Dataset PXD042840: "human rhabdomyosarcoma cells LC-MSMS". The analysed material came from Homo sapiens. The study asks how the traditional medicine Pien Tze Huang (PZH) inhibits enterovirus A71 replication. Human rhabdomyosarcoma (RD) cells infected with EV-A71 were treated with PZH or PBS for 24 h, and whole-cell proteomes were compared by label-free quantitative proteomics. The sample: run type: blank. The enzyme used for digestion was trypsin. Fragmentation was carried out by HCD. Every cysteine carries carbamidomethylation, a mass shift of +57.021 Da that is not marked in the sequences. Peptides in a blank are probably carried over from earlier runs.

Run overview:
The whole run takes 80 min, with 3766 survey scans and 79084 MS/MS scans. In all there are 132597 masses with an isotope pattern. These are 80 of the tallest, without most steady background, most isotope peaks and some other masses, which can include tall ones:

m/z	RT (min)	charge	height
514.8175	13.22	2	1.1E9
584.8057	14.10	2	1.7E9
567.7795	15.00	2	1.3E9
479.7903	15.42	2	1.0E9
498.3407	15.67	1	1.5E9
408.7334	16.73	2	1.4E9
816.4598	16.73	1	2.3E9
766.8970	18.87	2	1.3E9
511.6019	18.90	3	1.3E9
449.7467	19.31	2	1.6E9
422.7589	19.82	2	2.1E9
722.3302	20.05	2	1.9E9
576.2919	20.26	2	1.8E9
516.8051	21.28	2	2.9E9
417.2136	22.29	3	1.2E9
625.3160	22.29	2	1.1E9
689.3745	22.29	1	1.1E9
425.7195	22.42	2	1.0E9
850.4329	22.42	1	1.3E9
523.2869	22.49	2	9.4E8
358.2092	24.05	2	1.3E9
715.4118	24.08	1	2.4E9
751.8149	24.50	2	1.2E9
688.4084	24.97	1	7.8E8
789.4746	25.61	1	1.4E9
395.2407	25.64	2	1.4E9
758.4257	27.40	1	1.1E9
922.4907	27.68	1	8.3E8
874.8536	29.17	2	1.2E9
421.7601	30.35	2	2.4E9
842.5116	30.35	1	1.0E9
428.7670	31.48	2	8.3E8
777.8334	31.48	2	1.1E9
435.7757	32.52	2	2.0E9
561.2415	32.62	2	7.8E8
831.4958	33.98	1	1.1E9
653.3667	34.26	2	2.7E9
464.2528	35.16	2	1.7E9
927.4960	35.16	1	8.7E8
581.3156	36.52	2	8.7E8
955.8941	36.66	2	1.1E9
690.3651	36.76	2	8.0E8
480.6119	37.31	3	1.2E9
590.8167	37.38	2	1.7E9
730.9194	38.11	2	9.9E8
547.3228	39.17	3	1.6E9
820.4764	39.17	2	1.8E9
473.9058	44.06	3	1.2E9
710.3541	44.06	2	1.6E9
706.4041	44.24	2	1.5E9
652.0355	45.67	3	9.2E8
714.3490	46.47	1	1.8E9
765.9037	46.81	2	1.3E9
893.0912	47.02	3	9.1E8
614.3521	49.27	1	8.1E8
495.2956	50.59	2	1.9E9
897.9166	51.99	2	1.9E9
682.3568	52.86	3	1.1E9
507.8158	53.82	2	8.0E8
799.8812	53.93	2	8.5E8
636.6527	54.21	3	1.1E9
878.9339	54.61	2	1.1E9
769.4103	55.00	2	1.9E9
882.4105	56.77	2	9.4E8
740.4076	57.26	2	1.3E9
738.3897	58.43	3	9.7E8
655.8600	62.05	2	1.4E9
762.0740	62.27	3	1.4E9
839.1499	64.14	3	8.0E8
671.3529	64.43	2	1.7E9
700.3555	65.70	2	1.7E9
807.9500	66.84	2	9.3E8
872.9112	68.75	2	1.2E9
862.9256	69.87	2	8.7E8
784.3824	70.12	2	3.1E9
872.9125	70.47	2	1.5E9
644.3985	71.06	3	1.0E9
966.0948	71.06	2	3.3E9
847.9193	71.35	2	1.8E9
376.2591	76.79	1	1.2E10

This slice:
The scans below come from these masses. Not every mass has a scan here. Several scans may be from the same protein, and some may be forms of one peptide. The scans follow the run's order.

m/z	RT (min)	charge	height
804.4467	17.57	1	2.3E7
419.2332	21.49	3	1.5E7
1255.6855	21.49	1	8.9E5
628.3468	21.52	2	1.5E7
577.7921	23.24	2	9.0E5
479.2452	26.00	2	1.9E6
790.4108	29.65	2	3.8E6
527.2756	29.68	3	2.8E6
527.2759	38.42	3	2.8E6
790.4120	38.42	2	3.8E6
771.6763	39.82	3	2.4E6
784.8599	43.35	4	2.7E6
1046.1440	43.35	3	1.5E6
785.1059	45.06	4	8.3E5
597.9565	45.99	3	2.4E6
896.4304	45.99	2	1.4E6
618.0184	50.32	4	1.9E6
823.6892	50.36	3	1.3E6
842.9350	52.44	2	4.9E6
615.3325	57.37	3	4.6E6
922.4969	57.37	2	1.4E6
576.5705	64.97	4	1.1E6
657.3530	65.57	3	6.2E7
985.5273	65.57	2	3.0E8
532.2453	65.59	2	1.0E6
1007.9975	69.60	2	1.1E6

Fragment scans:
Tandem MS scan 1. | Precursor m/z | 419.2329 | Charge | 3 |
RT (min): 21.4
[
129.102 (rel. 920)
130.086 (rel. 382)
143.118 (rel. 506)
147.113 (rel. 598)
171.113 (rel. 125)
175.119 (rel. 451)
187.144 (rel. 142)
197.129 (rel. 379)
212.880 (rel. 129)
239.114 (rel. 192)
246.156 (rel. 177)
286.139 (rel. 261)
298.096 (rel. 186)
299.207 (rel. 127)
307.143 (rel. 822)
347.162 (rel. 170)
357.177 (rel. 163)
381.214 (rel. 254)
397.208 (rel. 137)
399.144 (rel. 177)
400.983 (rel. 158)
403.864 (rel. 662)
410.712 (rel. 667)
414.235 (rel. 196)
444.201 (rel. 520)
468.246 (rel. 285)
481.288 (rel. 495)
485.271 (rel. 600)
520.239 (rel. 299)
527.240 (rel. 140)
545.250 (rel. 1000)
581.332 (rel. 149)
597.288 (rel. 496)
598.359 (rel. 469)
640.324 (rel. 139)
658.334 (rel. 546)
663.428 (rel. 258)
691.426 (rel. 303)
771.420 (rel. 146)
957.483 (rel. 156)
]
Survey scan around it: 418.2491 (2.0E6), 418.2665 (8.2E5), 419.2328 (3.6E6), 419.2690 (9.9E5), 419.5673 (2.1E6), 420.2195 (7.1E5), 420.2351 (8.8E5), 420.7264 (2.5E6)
Call: KAVDALLTHCK 99%
Peak annotations: 129.102 = y1-H2O; 130.086 = y1-NH3; 143.118 = int(AV-CO); 147.113 = y1; 171.113 = int(AV); 239.114 = int(TH); 286.139 = int(AVD); 298.096 = int(HC); 299.207 = b3; 307.143 = y2; 357.177 = int(AVDA); 397.208 = b4-NH3; 399.144 = int(THC); 414.235 = b4; 444.201 = y3; 468.246 = b5-NH3; 485.271 = b5; 527.240 = y4-H2O; 545.250 = y4; 581.332 = b6-NH3; 598.359 = b6; 640.324 = y5-H2O; 658.334 = y5; 771.420 = y6; 957.483 = y8

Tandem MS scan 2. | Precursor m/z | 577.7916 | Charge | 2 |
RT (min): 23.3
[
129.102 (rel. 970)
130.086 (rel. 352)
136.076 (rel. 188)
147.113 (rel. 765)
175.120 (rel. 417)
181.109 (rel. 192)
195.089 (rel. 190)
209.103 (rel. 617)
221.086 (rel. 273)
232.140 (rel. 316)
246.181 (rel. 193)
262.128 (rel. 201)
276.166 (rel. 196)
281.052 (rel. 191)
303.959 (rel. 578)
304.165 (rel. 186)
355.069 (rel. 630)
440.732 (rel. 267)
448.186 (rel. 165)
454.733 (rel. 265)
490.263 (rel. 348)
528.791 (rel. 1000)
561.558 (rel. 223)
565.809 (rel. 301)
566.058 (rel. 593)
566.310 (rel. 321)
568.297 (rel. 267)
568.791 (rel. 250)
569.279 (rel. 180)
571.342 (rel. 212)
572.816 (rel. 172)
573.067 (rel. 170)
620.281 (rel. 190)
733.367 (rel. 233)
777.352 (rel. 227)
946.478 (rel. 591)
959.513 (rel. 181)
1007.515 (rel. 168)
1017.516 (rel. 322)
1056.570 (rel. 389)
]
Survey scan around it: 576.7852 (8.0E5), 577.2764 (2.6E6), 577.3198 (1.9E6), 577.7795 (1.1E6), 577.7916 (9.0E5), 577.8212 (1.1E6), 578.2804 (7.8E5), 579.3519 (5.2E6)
Call: HAAAALAAMN[+0.9840]GR 85%
Peak annotations: 175.120 = y1; 181.109 = a2; 209.103 = b2; 232.140 = y2; 262.128 = b3-H2O; 568.791 = parent-H2O²⁺; 569.279 = parent-NH3²⁺; 620.281 = y6; 733.367 = y7; 946.478 = y10; 1017.516 = y11

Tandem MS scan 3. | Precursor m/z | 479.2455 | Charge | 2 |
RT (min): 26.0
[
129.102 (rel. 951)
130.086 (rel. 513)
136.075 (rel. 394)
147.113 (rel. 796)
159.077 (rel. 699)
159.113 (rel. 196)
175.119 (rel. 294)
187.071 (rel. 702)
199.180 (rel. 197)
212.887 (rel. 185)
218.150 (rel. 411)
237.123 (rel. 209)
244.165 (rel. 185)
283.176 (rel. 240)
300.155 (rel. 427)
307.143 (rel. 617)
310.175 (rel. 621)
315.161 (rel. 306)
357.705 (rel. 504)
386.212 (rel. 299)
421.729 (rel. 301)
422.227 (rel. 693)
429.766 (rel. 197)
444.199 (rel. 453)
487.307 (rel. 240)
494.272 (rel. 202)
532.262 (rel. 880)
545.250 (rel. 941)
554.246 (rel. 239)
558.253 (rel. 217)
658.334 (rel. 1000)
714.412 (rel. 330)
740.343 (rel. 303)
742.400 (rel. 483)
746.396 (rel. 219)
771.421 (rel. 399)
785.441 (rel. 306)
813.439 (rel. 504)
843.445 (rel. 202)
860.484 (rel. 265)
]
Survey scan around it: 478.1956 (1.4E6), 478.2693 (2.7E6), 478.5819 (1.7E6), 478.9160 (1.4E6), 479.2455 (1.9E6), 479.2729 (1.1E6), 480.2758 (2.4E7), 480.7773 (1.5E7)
Against scan 1, this peptide measures about 298.20 Da lighter. Recurring here: that scan's y1, y2, y3, y4, y5 and y6. Moved by the same mass: scan 1's b5 to 187.071 (b2 here), b6 to 300.155 (b3 here).
Call: DALLTHCK 99%
Peak annotations: 129.102 = y1-H2O; 130.086 = y1-NH3; 147.113 = y1; 159.077 = a2; 187.071 = b2; 300.155 = b3; 307.143 = y2; 386.212 = y6²⁺; 421.729 = y7²⁺; 444.199 = y3; 545.250 = y4; 658.334 = y5; 771.421 = y6

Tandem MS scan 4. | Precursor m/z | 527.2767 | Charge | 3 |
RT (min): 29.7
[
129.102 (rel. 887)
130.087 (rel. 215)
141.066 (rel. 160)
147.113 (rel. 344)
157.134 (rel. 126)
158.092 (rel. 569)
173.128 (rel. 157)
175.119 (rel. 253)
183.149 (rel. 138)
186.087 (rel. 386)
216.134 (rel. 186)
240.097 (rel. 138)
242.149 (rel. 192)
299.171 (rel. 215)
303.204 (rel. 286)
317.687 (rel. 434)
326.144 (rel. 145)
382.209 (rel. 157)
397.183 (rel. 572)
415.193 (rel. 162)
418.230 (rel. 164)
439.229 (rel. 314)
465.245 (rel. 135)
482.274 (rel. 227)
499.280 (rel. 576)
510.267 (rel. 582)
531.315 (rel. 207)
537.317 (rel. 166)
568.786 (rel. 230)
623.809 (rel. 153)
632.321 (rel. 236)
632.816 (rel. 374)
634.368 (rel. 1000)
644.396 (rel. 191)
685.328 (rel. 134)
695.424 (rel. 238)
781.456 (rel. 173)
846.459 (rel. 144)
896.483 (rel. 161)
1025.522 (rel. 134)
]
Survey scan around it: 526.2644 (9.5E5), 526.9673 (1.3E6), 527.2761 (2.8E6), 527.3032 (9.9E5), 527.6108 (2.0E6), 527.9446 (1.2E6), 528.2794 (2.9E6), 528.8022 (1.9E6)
Call: NALQQEN[+0.9840]HIIDGVK 98%
Peak annotations: 129.102 = y1-H2O; 130.087 = y1-NH3; 147.113 = y1; 158.092 = a2; 186.087 = b2; 299.171 = b3; 303.204 = y3; 418.230 = y4; 531.315 = y5; 568.786 = y10-NH3²⁺; 632.321 = y11-H2O²⁺; 632.816 = y11-NH3²⁺; 644.396 = y6; 781.456 = y7; 896.483 = y8; 1025.522 = y9

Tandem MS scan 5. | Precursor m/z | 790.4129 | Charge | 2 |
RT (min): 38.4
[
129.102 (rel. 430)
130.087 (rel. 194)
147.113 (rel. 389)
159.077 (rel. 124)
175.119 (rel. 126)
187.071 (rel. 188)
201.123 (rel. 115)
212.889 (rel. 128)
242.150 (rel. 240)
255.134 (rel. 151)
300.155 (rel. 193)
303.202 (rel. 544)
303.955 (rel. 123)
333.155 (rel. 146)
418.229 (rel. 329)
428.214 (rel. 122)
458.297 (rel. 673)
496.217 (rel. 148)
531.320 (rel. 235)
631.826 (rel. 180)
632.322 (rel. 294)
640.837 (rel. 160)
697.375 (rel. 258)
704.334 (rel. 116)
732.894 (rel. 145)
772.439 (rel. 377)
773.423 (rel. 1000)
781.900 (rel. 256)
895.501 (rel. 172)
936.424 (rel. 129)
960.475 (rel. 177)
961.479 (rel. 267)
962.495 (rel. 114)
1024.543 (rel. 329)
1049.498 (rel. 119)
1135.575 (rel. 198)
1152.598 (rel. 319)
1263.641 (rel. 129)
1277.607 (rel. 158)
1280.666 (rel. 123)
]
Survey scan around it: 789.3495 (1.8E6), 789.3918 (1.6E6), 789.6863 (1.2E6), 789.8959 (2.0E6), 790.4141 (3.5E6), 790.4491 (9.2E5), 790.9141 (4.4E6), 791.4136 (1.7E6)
Same neutral mass as scan 4, in a different charge state, but 9 min later. A modification may sit on another residue here, which would move the fragments between the two sites. The peaks in common include scan 4's y1, y3, y4 and y5.
Call: N[+0.9840]ALQQENHIIDGVK 99%
Peak annotations: 129.102 = y1-H2O; 130.087 = y1-NH3; 147.113 = y1; 159.077 = a2; 187.071 = b2; 242.150 = int(LQ); 300.155 = b3; 303.202 = y3; 418.229 = y4; 428.214 = b4; 531.320 = y5; 631.826 = y11-H2O²⁺; 632.322 = y11-NH3²⁺; 640.837 = y11²⁺; 697.375 = y12²⁺; 732.894 = y13²⁺; 781.900 = parent-NH3²⁺; 895.501 = y8; 936.424 = b8; 1024.543 = y9; 1049.498 = b9; 1135.575 = y10-NH3; 1152.598 = y10; 1263.641 = y11-NH3; 1277.607 = b11; 1280.666 = y11

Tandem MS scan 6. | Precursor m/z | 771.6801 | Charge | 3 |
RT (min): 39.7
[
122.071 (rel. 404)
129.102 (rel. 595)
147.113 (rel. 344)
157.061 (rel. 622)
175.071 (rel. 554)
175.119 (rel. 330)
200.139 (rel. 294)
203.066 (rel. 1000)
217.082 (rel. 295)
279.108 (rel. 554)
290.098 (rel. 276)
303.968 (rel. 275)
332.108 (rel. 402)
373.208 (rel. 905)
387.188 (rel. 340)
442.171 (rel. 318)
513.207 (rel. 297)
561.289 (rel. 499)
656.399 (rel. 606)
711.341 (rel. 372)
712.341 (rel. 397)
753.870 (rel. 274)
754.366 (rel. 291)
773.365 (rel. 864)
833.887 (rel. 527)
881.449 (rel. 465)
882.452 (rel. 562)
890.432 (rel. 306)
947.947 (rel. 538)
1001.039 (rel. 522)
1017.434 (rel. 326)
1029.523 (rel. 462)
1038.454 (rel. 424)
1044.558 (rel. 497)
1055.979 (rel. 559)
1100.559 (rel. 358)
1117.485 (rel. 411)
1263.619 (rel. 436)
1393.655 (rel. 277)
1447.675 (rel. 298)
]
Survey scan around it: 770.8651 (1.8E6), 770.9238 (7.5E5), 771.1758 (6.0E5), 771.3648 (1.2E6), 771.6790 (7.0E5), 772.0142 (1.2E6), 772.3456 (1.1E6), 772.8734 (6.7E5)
Call: SDSEDICLFTKDEPN[+0.9840]STPEK 98%
Peak annotations: 129.102 = y1-H2O; 147.113 = y1; 175.071 = a2; 203.066 = b2; 217.082 = int(SE); 290.098 = b3; 332.108 = int(DSE); 373.208 = y3; 387.188 = y7²⁺; 561.289 = y5; 753.870 = y13²⁺; 754.366 = y13²⁺ isotope; 773.365 = y7; 833.887 = y14²⁺; 890.432 = y15²⁺; 947.947 = y16²⁺; 1017.434 = y9; 1055.979 = y18²⁺; 1393.655 = y12

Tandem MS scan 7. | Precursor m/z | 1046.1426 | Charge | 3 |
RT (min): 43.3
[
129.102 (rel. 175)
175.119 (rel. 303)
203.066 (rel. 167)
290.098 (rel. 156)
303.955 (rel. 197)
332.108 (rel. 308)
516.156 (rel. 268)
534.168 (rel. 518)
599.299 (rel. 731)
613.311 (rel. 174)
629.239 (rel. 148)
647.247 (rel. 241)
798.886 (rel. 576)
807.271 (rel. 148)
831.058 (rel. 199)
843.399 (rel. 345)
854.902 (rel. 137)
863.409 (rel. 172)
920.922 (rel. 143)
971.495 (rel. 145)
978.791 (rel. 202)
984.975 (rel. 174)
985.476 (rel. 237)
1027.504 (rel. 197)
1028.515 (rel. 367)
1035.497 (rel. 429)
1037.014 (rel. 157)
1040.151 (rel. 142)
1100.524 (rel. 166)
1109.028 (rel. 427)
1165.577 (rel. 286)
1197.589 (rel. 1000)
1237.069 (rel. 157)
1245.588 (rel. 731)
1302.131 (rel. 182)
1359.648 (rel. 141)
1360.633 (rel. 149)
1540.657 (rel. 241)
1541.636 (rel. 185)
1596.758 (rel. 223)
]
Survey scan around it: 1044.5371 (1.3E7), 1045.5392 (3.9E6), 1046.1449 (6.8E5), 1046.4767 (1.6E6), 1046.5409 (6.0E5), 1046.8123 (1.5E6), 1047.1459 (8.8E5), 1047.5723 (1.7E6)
Relative to scan 6, this peptide measures about 823.39 Da heavier. Recurring here: that scan's b2 and b3. Shifted by that mass, divided by the ion's charge: that scan's y7 to 1596.758 (y13 here), y7²⁺ to 798.886 (y13²⁺ here), y13²⁺ to 1165.577 (y19²⁺ here), y14²⁺ to 1245.588 (y20²⁺ here), y15²⁺ to 1302.131 (y21²⁺ here).
Call: SDSEDICLFTKDEPNSTPEKTEQFYR 99%
Peak annotations: 175.119 = y1; 203.066 = b2; 290.098 = b3; 332.108 = int(DSE); 516.156 = b5-H2O; 534.168 = b5; 599.299 = y9²⁺; 613.311 = y4; 629.239 = b6-H2O; 647.247 = b6; 798.886 = y13²⁺; 843.399 = y6; 854.902 = y14-NH3²⁺; 863.409 = y14²⁺; 920.922 = y15²⁺; 971.495 = y7; 978.791 = y24³⁺; 984.975 = y16²⁺; 985.476 = y16²⁺ isotope; 1035.497 = y17²⁺; 1109.028 = y18²⁺; 1165.577 = y19²⁺; 1197.589 = y9; 1237.069 = y20-NH3²⁺; 1245.588 = y20²⁺; 1302.131 = y21²⁺; 1359.648 = y22²⁺; 1540.657 = b13; 1596.758 = y13

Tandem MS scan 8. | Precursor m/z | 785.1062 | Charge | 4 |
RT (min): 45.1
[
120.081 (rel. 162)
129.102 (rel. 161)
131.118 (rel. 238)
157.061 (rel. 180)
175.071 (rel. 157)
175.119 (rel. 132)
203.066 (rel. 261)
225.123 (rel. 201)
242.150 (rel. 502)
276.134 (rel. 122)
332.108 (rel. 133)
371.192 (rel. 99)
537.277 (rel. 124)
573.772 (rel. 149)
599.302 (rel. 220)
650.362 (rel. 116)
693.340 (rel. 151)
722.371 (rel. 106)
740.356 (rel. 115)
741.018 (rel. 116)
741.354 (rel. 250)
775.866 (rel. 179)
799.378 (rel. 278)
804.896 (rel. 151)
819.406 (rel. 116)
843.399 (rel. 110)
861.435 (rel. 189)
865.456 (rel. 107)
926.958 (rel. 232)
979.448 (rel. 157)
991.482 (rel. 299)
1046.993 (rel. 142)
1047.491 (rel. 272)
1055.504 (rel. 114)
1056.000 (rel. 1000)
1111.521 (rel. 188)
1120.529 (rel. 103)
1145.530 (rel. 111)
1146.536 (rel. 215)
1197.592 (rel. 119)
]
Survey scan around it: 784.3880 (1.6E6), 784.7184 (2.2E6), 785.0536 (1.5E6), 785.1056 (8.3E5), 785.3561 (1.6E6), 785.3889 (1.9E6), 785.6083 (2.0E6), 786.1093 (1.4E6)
Relative to scan 7, this peptide measures about 0.99 Da heavier. Shared peaks include that scan's b2, y1, y6, y9 and y9²⁺. Shifted by that mass, divided by the ion's charge: scan 7's y13²⁺ to 799.378.
Call: SDSEDICLFTKDEPN[+0.9840]STPEKTEQFYR 60%
Peak annotations: 120.081 = immonium F; 175.071 = a2; 175.119 = y1; 203.066 = b2; 332.108 = int(DSE); 599.302 = y9²⁺; 693.340 = y11²⁺; 799.378 = y13²⁺; 843.399 = y6; 1197.592 = y9

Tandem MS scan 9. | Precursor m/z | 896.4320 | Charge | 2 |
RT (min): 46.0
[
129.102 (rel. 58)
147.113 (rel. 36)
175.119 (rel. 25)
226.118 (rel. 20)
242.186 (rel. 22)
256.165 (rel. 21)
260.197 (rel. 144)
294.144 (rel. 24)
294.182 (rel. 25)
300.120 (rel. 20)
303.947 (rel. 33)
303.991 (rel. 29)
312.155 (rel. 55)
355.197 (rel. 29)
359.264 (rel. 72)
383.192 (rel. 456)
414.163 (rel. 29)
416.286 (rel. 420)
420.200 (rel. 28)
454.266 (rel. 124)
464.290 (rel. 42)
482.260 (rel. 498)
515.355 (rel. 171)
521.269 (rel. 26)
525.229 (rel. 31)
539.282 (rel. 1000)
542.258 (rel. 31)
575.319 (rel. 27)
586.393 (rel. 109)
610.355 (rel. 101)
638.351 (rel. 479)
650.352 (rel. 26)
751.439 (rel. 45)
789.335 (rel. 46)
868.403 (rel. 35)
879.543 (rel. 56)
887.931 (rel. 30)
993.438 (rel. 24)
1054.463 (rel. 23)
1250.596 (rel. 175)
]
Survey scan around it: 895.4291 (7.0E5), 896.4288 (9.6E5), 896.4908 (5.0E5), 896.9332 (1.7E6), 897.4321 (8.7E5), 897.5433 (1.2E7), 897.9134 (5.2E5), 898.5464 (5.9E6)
Call: SPDNKPVWYGLDMNR 90%
Peak annotations: 175.119 = y1; 300.120 = b3; 414.163 = b4; 420.200 = y3; 525.229 = b5-NH3; 542.258 = b5; 868.403 = y7; 1054.463 = y8; 1250.596 = y10

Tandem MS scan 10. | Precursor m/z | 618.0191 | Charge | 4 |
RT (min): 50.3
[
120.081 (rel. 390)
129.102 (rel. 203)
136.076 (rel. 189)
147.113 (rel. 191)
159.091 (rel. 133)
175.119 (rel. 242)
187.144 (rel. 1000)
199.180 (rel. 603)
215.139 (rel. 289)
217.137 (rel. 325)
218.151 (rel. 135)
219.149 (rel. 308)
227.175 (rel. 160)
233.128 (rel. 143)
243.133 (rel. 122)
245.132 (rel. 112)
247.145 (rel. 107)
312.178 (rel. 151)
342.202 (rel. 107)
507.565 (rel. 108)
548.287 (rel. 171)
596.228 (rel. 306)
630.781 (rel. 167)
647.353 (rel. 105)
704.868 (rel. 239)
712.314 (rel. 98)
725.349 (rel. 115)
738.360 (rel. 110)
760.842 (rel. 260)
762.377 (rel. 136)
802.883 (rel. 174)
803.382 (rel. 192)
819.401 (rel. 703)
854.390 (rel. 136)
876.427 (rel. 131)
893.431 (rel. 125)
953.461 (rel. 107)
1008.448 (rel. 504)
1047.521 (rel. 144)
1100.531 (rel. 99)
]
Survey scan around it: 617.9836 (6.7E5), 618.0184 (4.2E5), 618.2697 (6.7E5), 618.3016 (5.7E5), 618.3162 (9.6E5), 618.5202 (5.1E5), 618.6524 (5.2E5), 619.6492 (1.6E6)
Call: MIMDTAGNDPYCFVEFHEHR 99%
Peak annotations: 120.081 = immonium F; 136.076 = immonium Y; 175.119 = y1; 217.137 = a2; 245.132 = b2; 312.178 = y2; 507.565 = y11³⁺; 630.781 = y9²⁺; 712.314 = y10²⁺; 725.349 = y5; 760.842 = y11²⁺; 854.390 = y6; 953.461 = y7; 1100.531 = y8
Probably mixed in: LIDDMVAQAMK (2+), giving 147.113 = y1; 227.175 = b2; 342.202 = b3; 548.287 = y5; 647.353 = y6; 1008.448 = y9

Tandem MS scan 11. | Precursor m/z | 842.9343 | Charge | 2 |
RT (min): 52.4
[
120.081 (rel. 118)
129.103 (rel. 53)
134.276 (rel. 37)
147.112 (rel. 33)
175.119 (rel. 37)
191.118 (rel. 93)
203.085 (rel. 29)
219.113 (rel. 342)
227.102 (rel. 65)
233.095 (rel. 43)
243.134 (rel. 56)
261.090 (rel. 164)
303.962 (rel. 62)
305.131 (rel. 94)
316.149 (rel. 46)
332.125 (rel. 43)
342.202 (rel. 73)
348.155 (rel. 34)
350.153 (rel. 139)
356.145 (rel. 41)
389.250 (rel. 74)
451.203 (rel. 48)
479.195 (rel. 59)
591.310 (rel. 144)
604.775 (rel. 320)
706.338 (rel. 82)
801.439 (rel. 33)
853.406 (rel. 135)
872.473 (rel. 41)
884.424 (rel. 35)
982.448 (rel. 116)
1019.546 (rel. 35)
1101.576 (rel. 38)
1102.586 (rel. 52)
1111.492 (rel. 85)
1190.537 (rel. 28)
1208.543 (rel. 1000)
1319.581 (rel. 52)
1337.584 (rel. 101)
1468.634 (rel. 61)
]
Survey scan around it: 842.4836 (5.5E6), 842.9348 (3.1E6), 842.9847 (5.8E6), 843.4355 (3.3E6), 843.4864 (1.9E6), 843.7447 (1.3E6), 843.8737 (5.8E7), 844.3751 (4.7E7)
Call: SLDVNHFAPDELTVK 75%
Peak annotations: 120.081 = immonium F; 129.103 = y1-H2O; 147.112 = y1; 191.118 = int(FA-CO); 219.113 = int(FA); 243.134 = int(EL); 316.149 = b3; 801.439 = y7; 872.473 = y8; 884.424 = b8; 1019.546 = y9

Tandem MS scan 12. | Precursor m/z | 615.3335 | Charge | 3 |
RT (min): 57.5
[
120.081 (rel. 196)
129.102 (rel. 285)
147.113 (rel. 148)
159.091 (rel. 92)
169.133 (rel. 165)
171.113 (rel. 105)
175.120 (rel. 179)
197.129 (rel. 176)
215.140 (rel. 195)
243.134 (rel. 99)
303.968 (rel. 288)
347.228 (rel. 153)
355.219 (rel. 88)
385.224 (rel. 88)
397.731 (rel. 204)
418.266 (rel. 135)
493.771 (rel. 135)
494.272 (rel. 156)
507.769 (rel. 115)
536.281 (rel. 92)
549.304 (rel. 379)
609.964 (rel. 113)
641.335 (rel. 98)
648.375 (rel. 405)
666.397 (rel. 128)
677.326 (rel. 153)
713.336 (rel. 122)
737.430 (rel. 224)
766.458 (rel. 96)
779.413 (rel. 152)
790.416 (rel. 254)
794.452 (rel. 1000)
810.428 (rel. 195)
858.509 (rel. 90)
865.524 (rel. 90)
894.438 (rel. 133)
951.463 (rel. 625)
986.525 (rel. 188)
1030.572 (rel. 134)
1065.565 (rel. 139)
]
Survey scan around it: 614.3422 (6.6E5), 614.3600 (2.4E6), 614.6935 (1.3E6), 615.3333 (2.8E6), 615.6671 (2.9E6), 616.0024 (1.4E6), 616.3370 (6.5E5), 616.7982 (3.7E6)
Call: LN[+0.9840]RLPAAGVGDMVMATVK 90%
Peak annotations: 129.102 = y1-H2O; 147.113 = y1; 347.228 = y3; 385.224 = b3; 397.731 = b8²⁺; 418.266 = y4; 549.304 = y5; 648.375 = y6; 666.397 = b6; 737.430 = b7; 766.458 = a8; 779.413 = y7; 794.452 = b8; 894.438 = y8; 951.463 = y9; 1065.565 = b11

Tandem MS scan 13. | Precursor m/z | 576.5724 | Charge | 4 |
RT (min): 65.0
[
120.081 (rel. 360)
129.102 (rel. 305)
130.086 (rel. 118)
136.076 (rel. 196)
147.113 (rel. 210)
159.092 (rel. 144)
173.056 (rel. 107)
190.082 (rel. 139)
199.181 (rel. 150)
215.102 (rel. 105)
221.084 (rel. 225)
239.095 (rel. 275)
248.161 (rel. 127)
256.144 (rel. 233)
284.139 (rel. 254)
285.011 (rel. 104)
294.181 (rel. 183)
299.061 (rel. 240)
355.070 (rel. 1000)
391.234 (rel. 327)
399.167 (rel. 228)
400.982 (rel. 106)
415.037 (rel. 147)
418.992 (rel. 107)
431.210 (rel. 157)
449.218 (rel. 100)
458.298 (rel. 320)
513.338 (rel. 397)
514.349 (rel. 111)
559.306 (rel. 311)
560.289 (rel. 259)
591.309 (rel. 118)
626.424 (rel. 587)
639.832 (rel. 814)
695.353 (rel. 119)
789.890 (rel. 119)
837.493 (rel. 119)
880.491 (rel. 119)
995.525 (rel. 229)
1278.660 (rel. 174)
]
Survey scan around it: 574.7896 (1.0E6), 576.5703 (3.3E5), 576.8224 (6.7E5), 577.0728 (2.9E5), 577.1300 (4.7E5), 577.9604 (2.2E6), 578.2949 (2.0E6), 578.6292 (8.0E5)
Call: KSILALVDGQPWDMYKPLTK 90%
Peak annotations: 129.102 = y1-H2O; 130.086 = y1-NH3; 136.076 = immonium Y; 147.113 = y1; 159.092 = immonium W; 173.056 = int(DG); 215.102 = int(VD); 248.161 = y2; 256.144 = int(PW-CO); 284.139 = int(PW); 399.167 = int(PWD); 458.298 = y4; 513.338 = b5; 591.309 = y9²⁺; 626.424 = b6; 639.832 = y10²⁺; 695.353 = y11-NH3²⁺; 789.890 = y13²⁺; 880.491 = y7; 995.525 = y8; 1278.660 = y10

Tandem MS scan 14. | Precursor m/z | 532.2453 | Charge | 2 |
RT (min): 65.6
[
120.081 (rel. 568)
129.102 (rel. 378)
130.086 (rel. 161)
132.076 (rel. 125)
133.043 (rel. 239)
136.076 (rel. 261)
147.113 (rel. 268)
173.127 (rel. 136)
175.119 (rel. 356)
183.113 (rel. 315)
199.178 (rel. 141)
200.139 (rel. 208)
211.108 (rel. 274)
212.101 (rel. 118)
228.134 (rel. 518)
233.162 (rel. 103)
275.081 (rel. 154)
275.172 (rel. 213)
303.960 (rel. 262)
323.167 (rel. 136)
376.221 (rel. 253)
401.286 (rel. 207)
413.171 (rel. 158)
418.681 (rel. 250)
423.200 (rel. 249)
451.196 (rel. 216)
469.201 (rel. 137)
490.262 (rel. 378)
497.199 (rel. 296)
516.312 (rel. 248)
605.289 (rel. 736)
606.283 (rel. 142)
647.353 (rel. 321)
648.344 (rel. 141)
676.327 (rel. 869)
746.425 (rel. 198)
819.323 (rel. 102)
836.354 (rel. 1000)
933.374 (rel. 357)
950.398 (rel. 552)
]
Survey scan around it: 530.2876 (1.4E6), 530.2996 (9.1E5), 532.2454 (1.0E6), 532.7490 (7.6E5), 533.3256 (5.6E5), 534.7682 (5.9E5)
Call: INCADNTGAK 99%
Peak annotations: 129.102 = y1-H2O; 130.086 = y1-NH3; 133.043 = immonium C(cam); 147.113 = y1; 200.139 = a2; 211.108 = b2-NH3; 228.134 = b2; 275.081 = int(NC); 275.172 = y3; 376.221 = y4; 418.681 = y8²⁺; 490.262 = y5; 605.289 = y6; 676.327 = y7; 819.323 = y8-NH3; 836.354 = y8; 933.374 = y9-NH3; 950.398 = y9

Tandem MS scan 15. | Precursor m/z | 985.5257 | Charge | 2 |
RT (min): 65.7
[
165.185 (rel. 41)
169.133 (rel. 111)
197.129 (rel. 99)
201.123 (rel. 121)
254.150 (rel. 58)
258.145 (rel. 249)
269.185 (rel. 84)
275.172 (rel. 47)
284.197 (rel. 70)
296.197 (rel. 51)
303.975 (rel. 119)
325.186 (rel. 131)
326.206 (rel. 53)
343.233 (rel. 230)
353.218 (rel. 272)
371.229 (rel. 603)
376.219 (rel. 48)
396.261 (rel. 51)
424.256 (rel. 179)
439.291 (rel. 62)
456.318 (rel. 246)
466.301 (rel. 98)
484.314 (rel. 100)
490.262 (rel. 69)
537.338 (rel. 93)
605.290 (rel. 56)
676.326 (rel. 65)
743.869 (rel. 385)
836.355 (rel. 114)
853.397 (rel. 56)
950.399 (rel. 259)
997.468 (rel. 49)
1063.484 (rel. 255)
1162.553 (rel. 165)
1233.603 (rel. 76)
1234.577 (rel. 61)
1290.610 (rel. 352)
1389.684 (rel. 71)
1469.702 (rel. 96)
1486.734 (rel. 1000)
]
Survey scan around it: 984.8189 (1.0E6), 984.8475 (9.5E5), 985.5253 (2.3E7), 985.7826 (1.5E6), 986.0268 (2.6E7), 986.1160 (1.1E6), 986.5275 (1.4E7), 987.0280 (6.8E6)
Against scan 14, this peptide measures about 906.56 Da heavier. Recurring here: scan 14's y3, y4, y5, y6, y7, y8 and y9.
Call: ISLGLPVGAVINCADNTGAK 99%
Peak annotations: 169.133 = int(PV-CO); 197.129 = int(PV); 201.123 = b2; 254.150 = int(PVG); 258.145 = y3-NH3; 275.172 = y3; 284.197 = int(LGL); 296.197 = b3-H2O; 325.186 = int(PVGA); 343.233 = a4; 353.218 = b4-H2O; 371.229 = b4; 376.219 = y4; 424.256 = int(PVGAV); 456.318 = a5; 466.301 = b5-H2O; 484.314 = b5; 490.262 = y5; 537.338 = int(PVGAVI); 605.290 = y6; 676.326 = y7; 743.869 = y15²⁺; 836.355 = y8; 950.399 = y9; 1063.484 = y10; 1162.553 = y11; 1290.610 = y13; 1389.684 = y14; 1469.702 = y15-NH3; 1486.734 = y15

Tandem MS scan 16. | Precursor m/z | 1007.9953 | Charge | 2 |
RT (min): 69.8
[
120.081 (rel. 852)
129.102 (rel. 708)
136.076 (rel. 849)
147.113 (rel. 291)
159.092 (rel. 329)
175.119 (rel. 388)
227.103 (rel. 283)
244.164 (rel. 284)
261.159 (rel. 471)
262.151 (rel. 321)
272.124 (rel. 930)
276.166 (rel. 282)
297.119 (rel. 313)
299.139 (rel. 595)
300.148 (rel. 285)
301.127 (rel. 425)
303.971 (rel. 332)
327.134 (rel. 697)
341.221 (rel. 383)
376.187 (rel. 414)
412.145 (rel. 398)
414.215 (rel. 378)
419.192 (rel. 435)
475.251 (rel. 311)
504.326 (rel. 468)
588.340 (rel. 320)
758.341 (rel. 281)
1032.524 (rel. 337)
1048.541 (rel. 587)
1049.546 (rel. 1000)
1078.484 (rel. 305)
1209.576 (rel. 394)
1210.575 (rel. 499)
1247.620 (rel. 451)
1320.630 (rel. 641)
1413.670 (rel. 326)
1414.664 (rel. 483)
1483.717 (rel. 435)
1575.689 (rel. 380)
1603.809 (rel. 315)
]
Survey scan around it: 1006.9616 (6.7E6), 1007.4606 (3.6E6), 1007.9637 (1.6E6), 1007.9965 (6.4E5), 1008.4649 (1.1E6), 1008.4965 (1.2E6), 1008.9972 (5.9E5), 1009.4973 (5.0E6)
Call: DGVFLYFEDNAGVIVN[+0.9840]NK 85%; else DGVFLYFEDNAGVIVNN[+0.9840]K 10%
The doubt is over which residue is modified.
Peak annotations (best match): 120.081 = immonium F; 129.102 = y1-H2O; 136.076 = immonium Y; 147.113 = y1; 261.159 = y2; 272.124 = b3; 341.221 = int(AGVI); 376.187 = y3; 419.192 = b4; 475.251 = y4; 588.340 = y5; 1320.630 = y12; 1483.717 = y13

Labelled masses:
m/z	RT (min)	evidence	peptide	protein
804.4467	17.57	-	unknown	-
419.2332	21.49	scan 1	KAVDALLTHCK	RSL1D1
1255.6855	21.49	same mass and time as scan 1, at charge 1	KAVDALLTHCK	RSL1D1
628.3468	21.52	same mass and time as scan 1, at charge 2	KAVDALLTHCK	RSL1D1
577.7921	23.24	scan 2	HAAAALAAMN[+0.9840]GR	TIA1
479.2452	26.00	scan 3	DALLTHCK	RSL1D1
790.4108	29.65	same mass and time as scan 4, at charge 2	NALQQEN[+0.9840]HIIDGVK	SLIRP
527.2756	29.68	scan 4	NALQQEN[+0.9840]HIIDGVK	SLIRP
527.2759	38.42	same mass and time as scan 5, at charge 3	N[+0.9840]ALQQENHIIDGVK	SLIRP
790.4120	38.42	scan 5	N[+0.9840]ALQQENHIIDGVK	SLIRP
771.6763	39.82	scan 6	SDSEDICLFTKDEPN[+0.9840]STPEK	RSL1D1
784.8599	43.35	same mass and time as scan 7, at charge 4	SDSEDICLFTKDEPNSTPEKTEQFYR	RSL1D1
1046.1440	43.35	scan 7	SDSEDICLFTKDEPNSTPEKTEQFYR	RSL1D1
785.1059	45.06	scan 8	SDSEDICLFTKDEPN[+0.9840]STPEKTEQFYR (uncertain)	RSL1D1, if the peptide is right
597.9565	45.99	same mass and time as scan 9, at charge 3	SPDNKPVWYGLDMNR	COL5A2
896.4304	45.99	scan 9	SPDNKPVWYGLDMNR	COL5A2
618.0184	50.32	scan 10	MIMDTAGNDPYCFVEFHEHR	TIA1
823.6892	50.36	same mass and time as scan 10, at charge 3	MIMDTAGNDPYCFVEFHEHR	TIA1
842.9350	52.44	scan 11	SLDVNHFAPDELTVK (uncertain)	HSPB1, if the peptide is right
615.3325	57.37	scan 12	LN[+0.9840]RLPAAGVGDMVMATVK	RPL23
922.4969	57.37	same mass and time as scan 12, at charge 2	LN[+0.9840]RLPAAGVGDMVMATVK	RPL23
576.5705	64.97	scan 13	KSILALVDGQPWDMYKPLTK	MRPL39
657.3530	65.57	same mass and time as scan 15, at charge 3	ISLGLPVGAVINCADNTGAK	RPL23
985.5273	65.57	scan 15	ISLGLPVGAVINCADNTGAK	RPL23
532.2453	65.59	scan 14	INCADNTGAK	RPL23
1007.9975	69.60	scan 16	DGVFLYFEDNAGVIVN[+0.9840]NK (site uncertain)	RPL23

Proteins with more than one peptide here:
- Scans 1, 3, 6 and 7: 4 peptides of Ribosomal L1 domain-containing protein 1 (RSL1D1, O76021). These scans cover residues 38-48 and 90-115 of its 490 residues. Scan 8 may belong here too.
- Scans 2 and 10: 2 peptides of Cytotoxic granule associated RNA binding protein TIA1 (TIA1, P31483). These scans cover residues 38-69 of its 386 residues.
- Scans 12, 14, 15 and 16: 4 peptides of Large ribosomal subunit protein uL14 (RPL23, P62829). These scans cover residues 16-35, 49-66 and 92-109 of its 140 residues.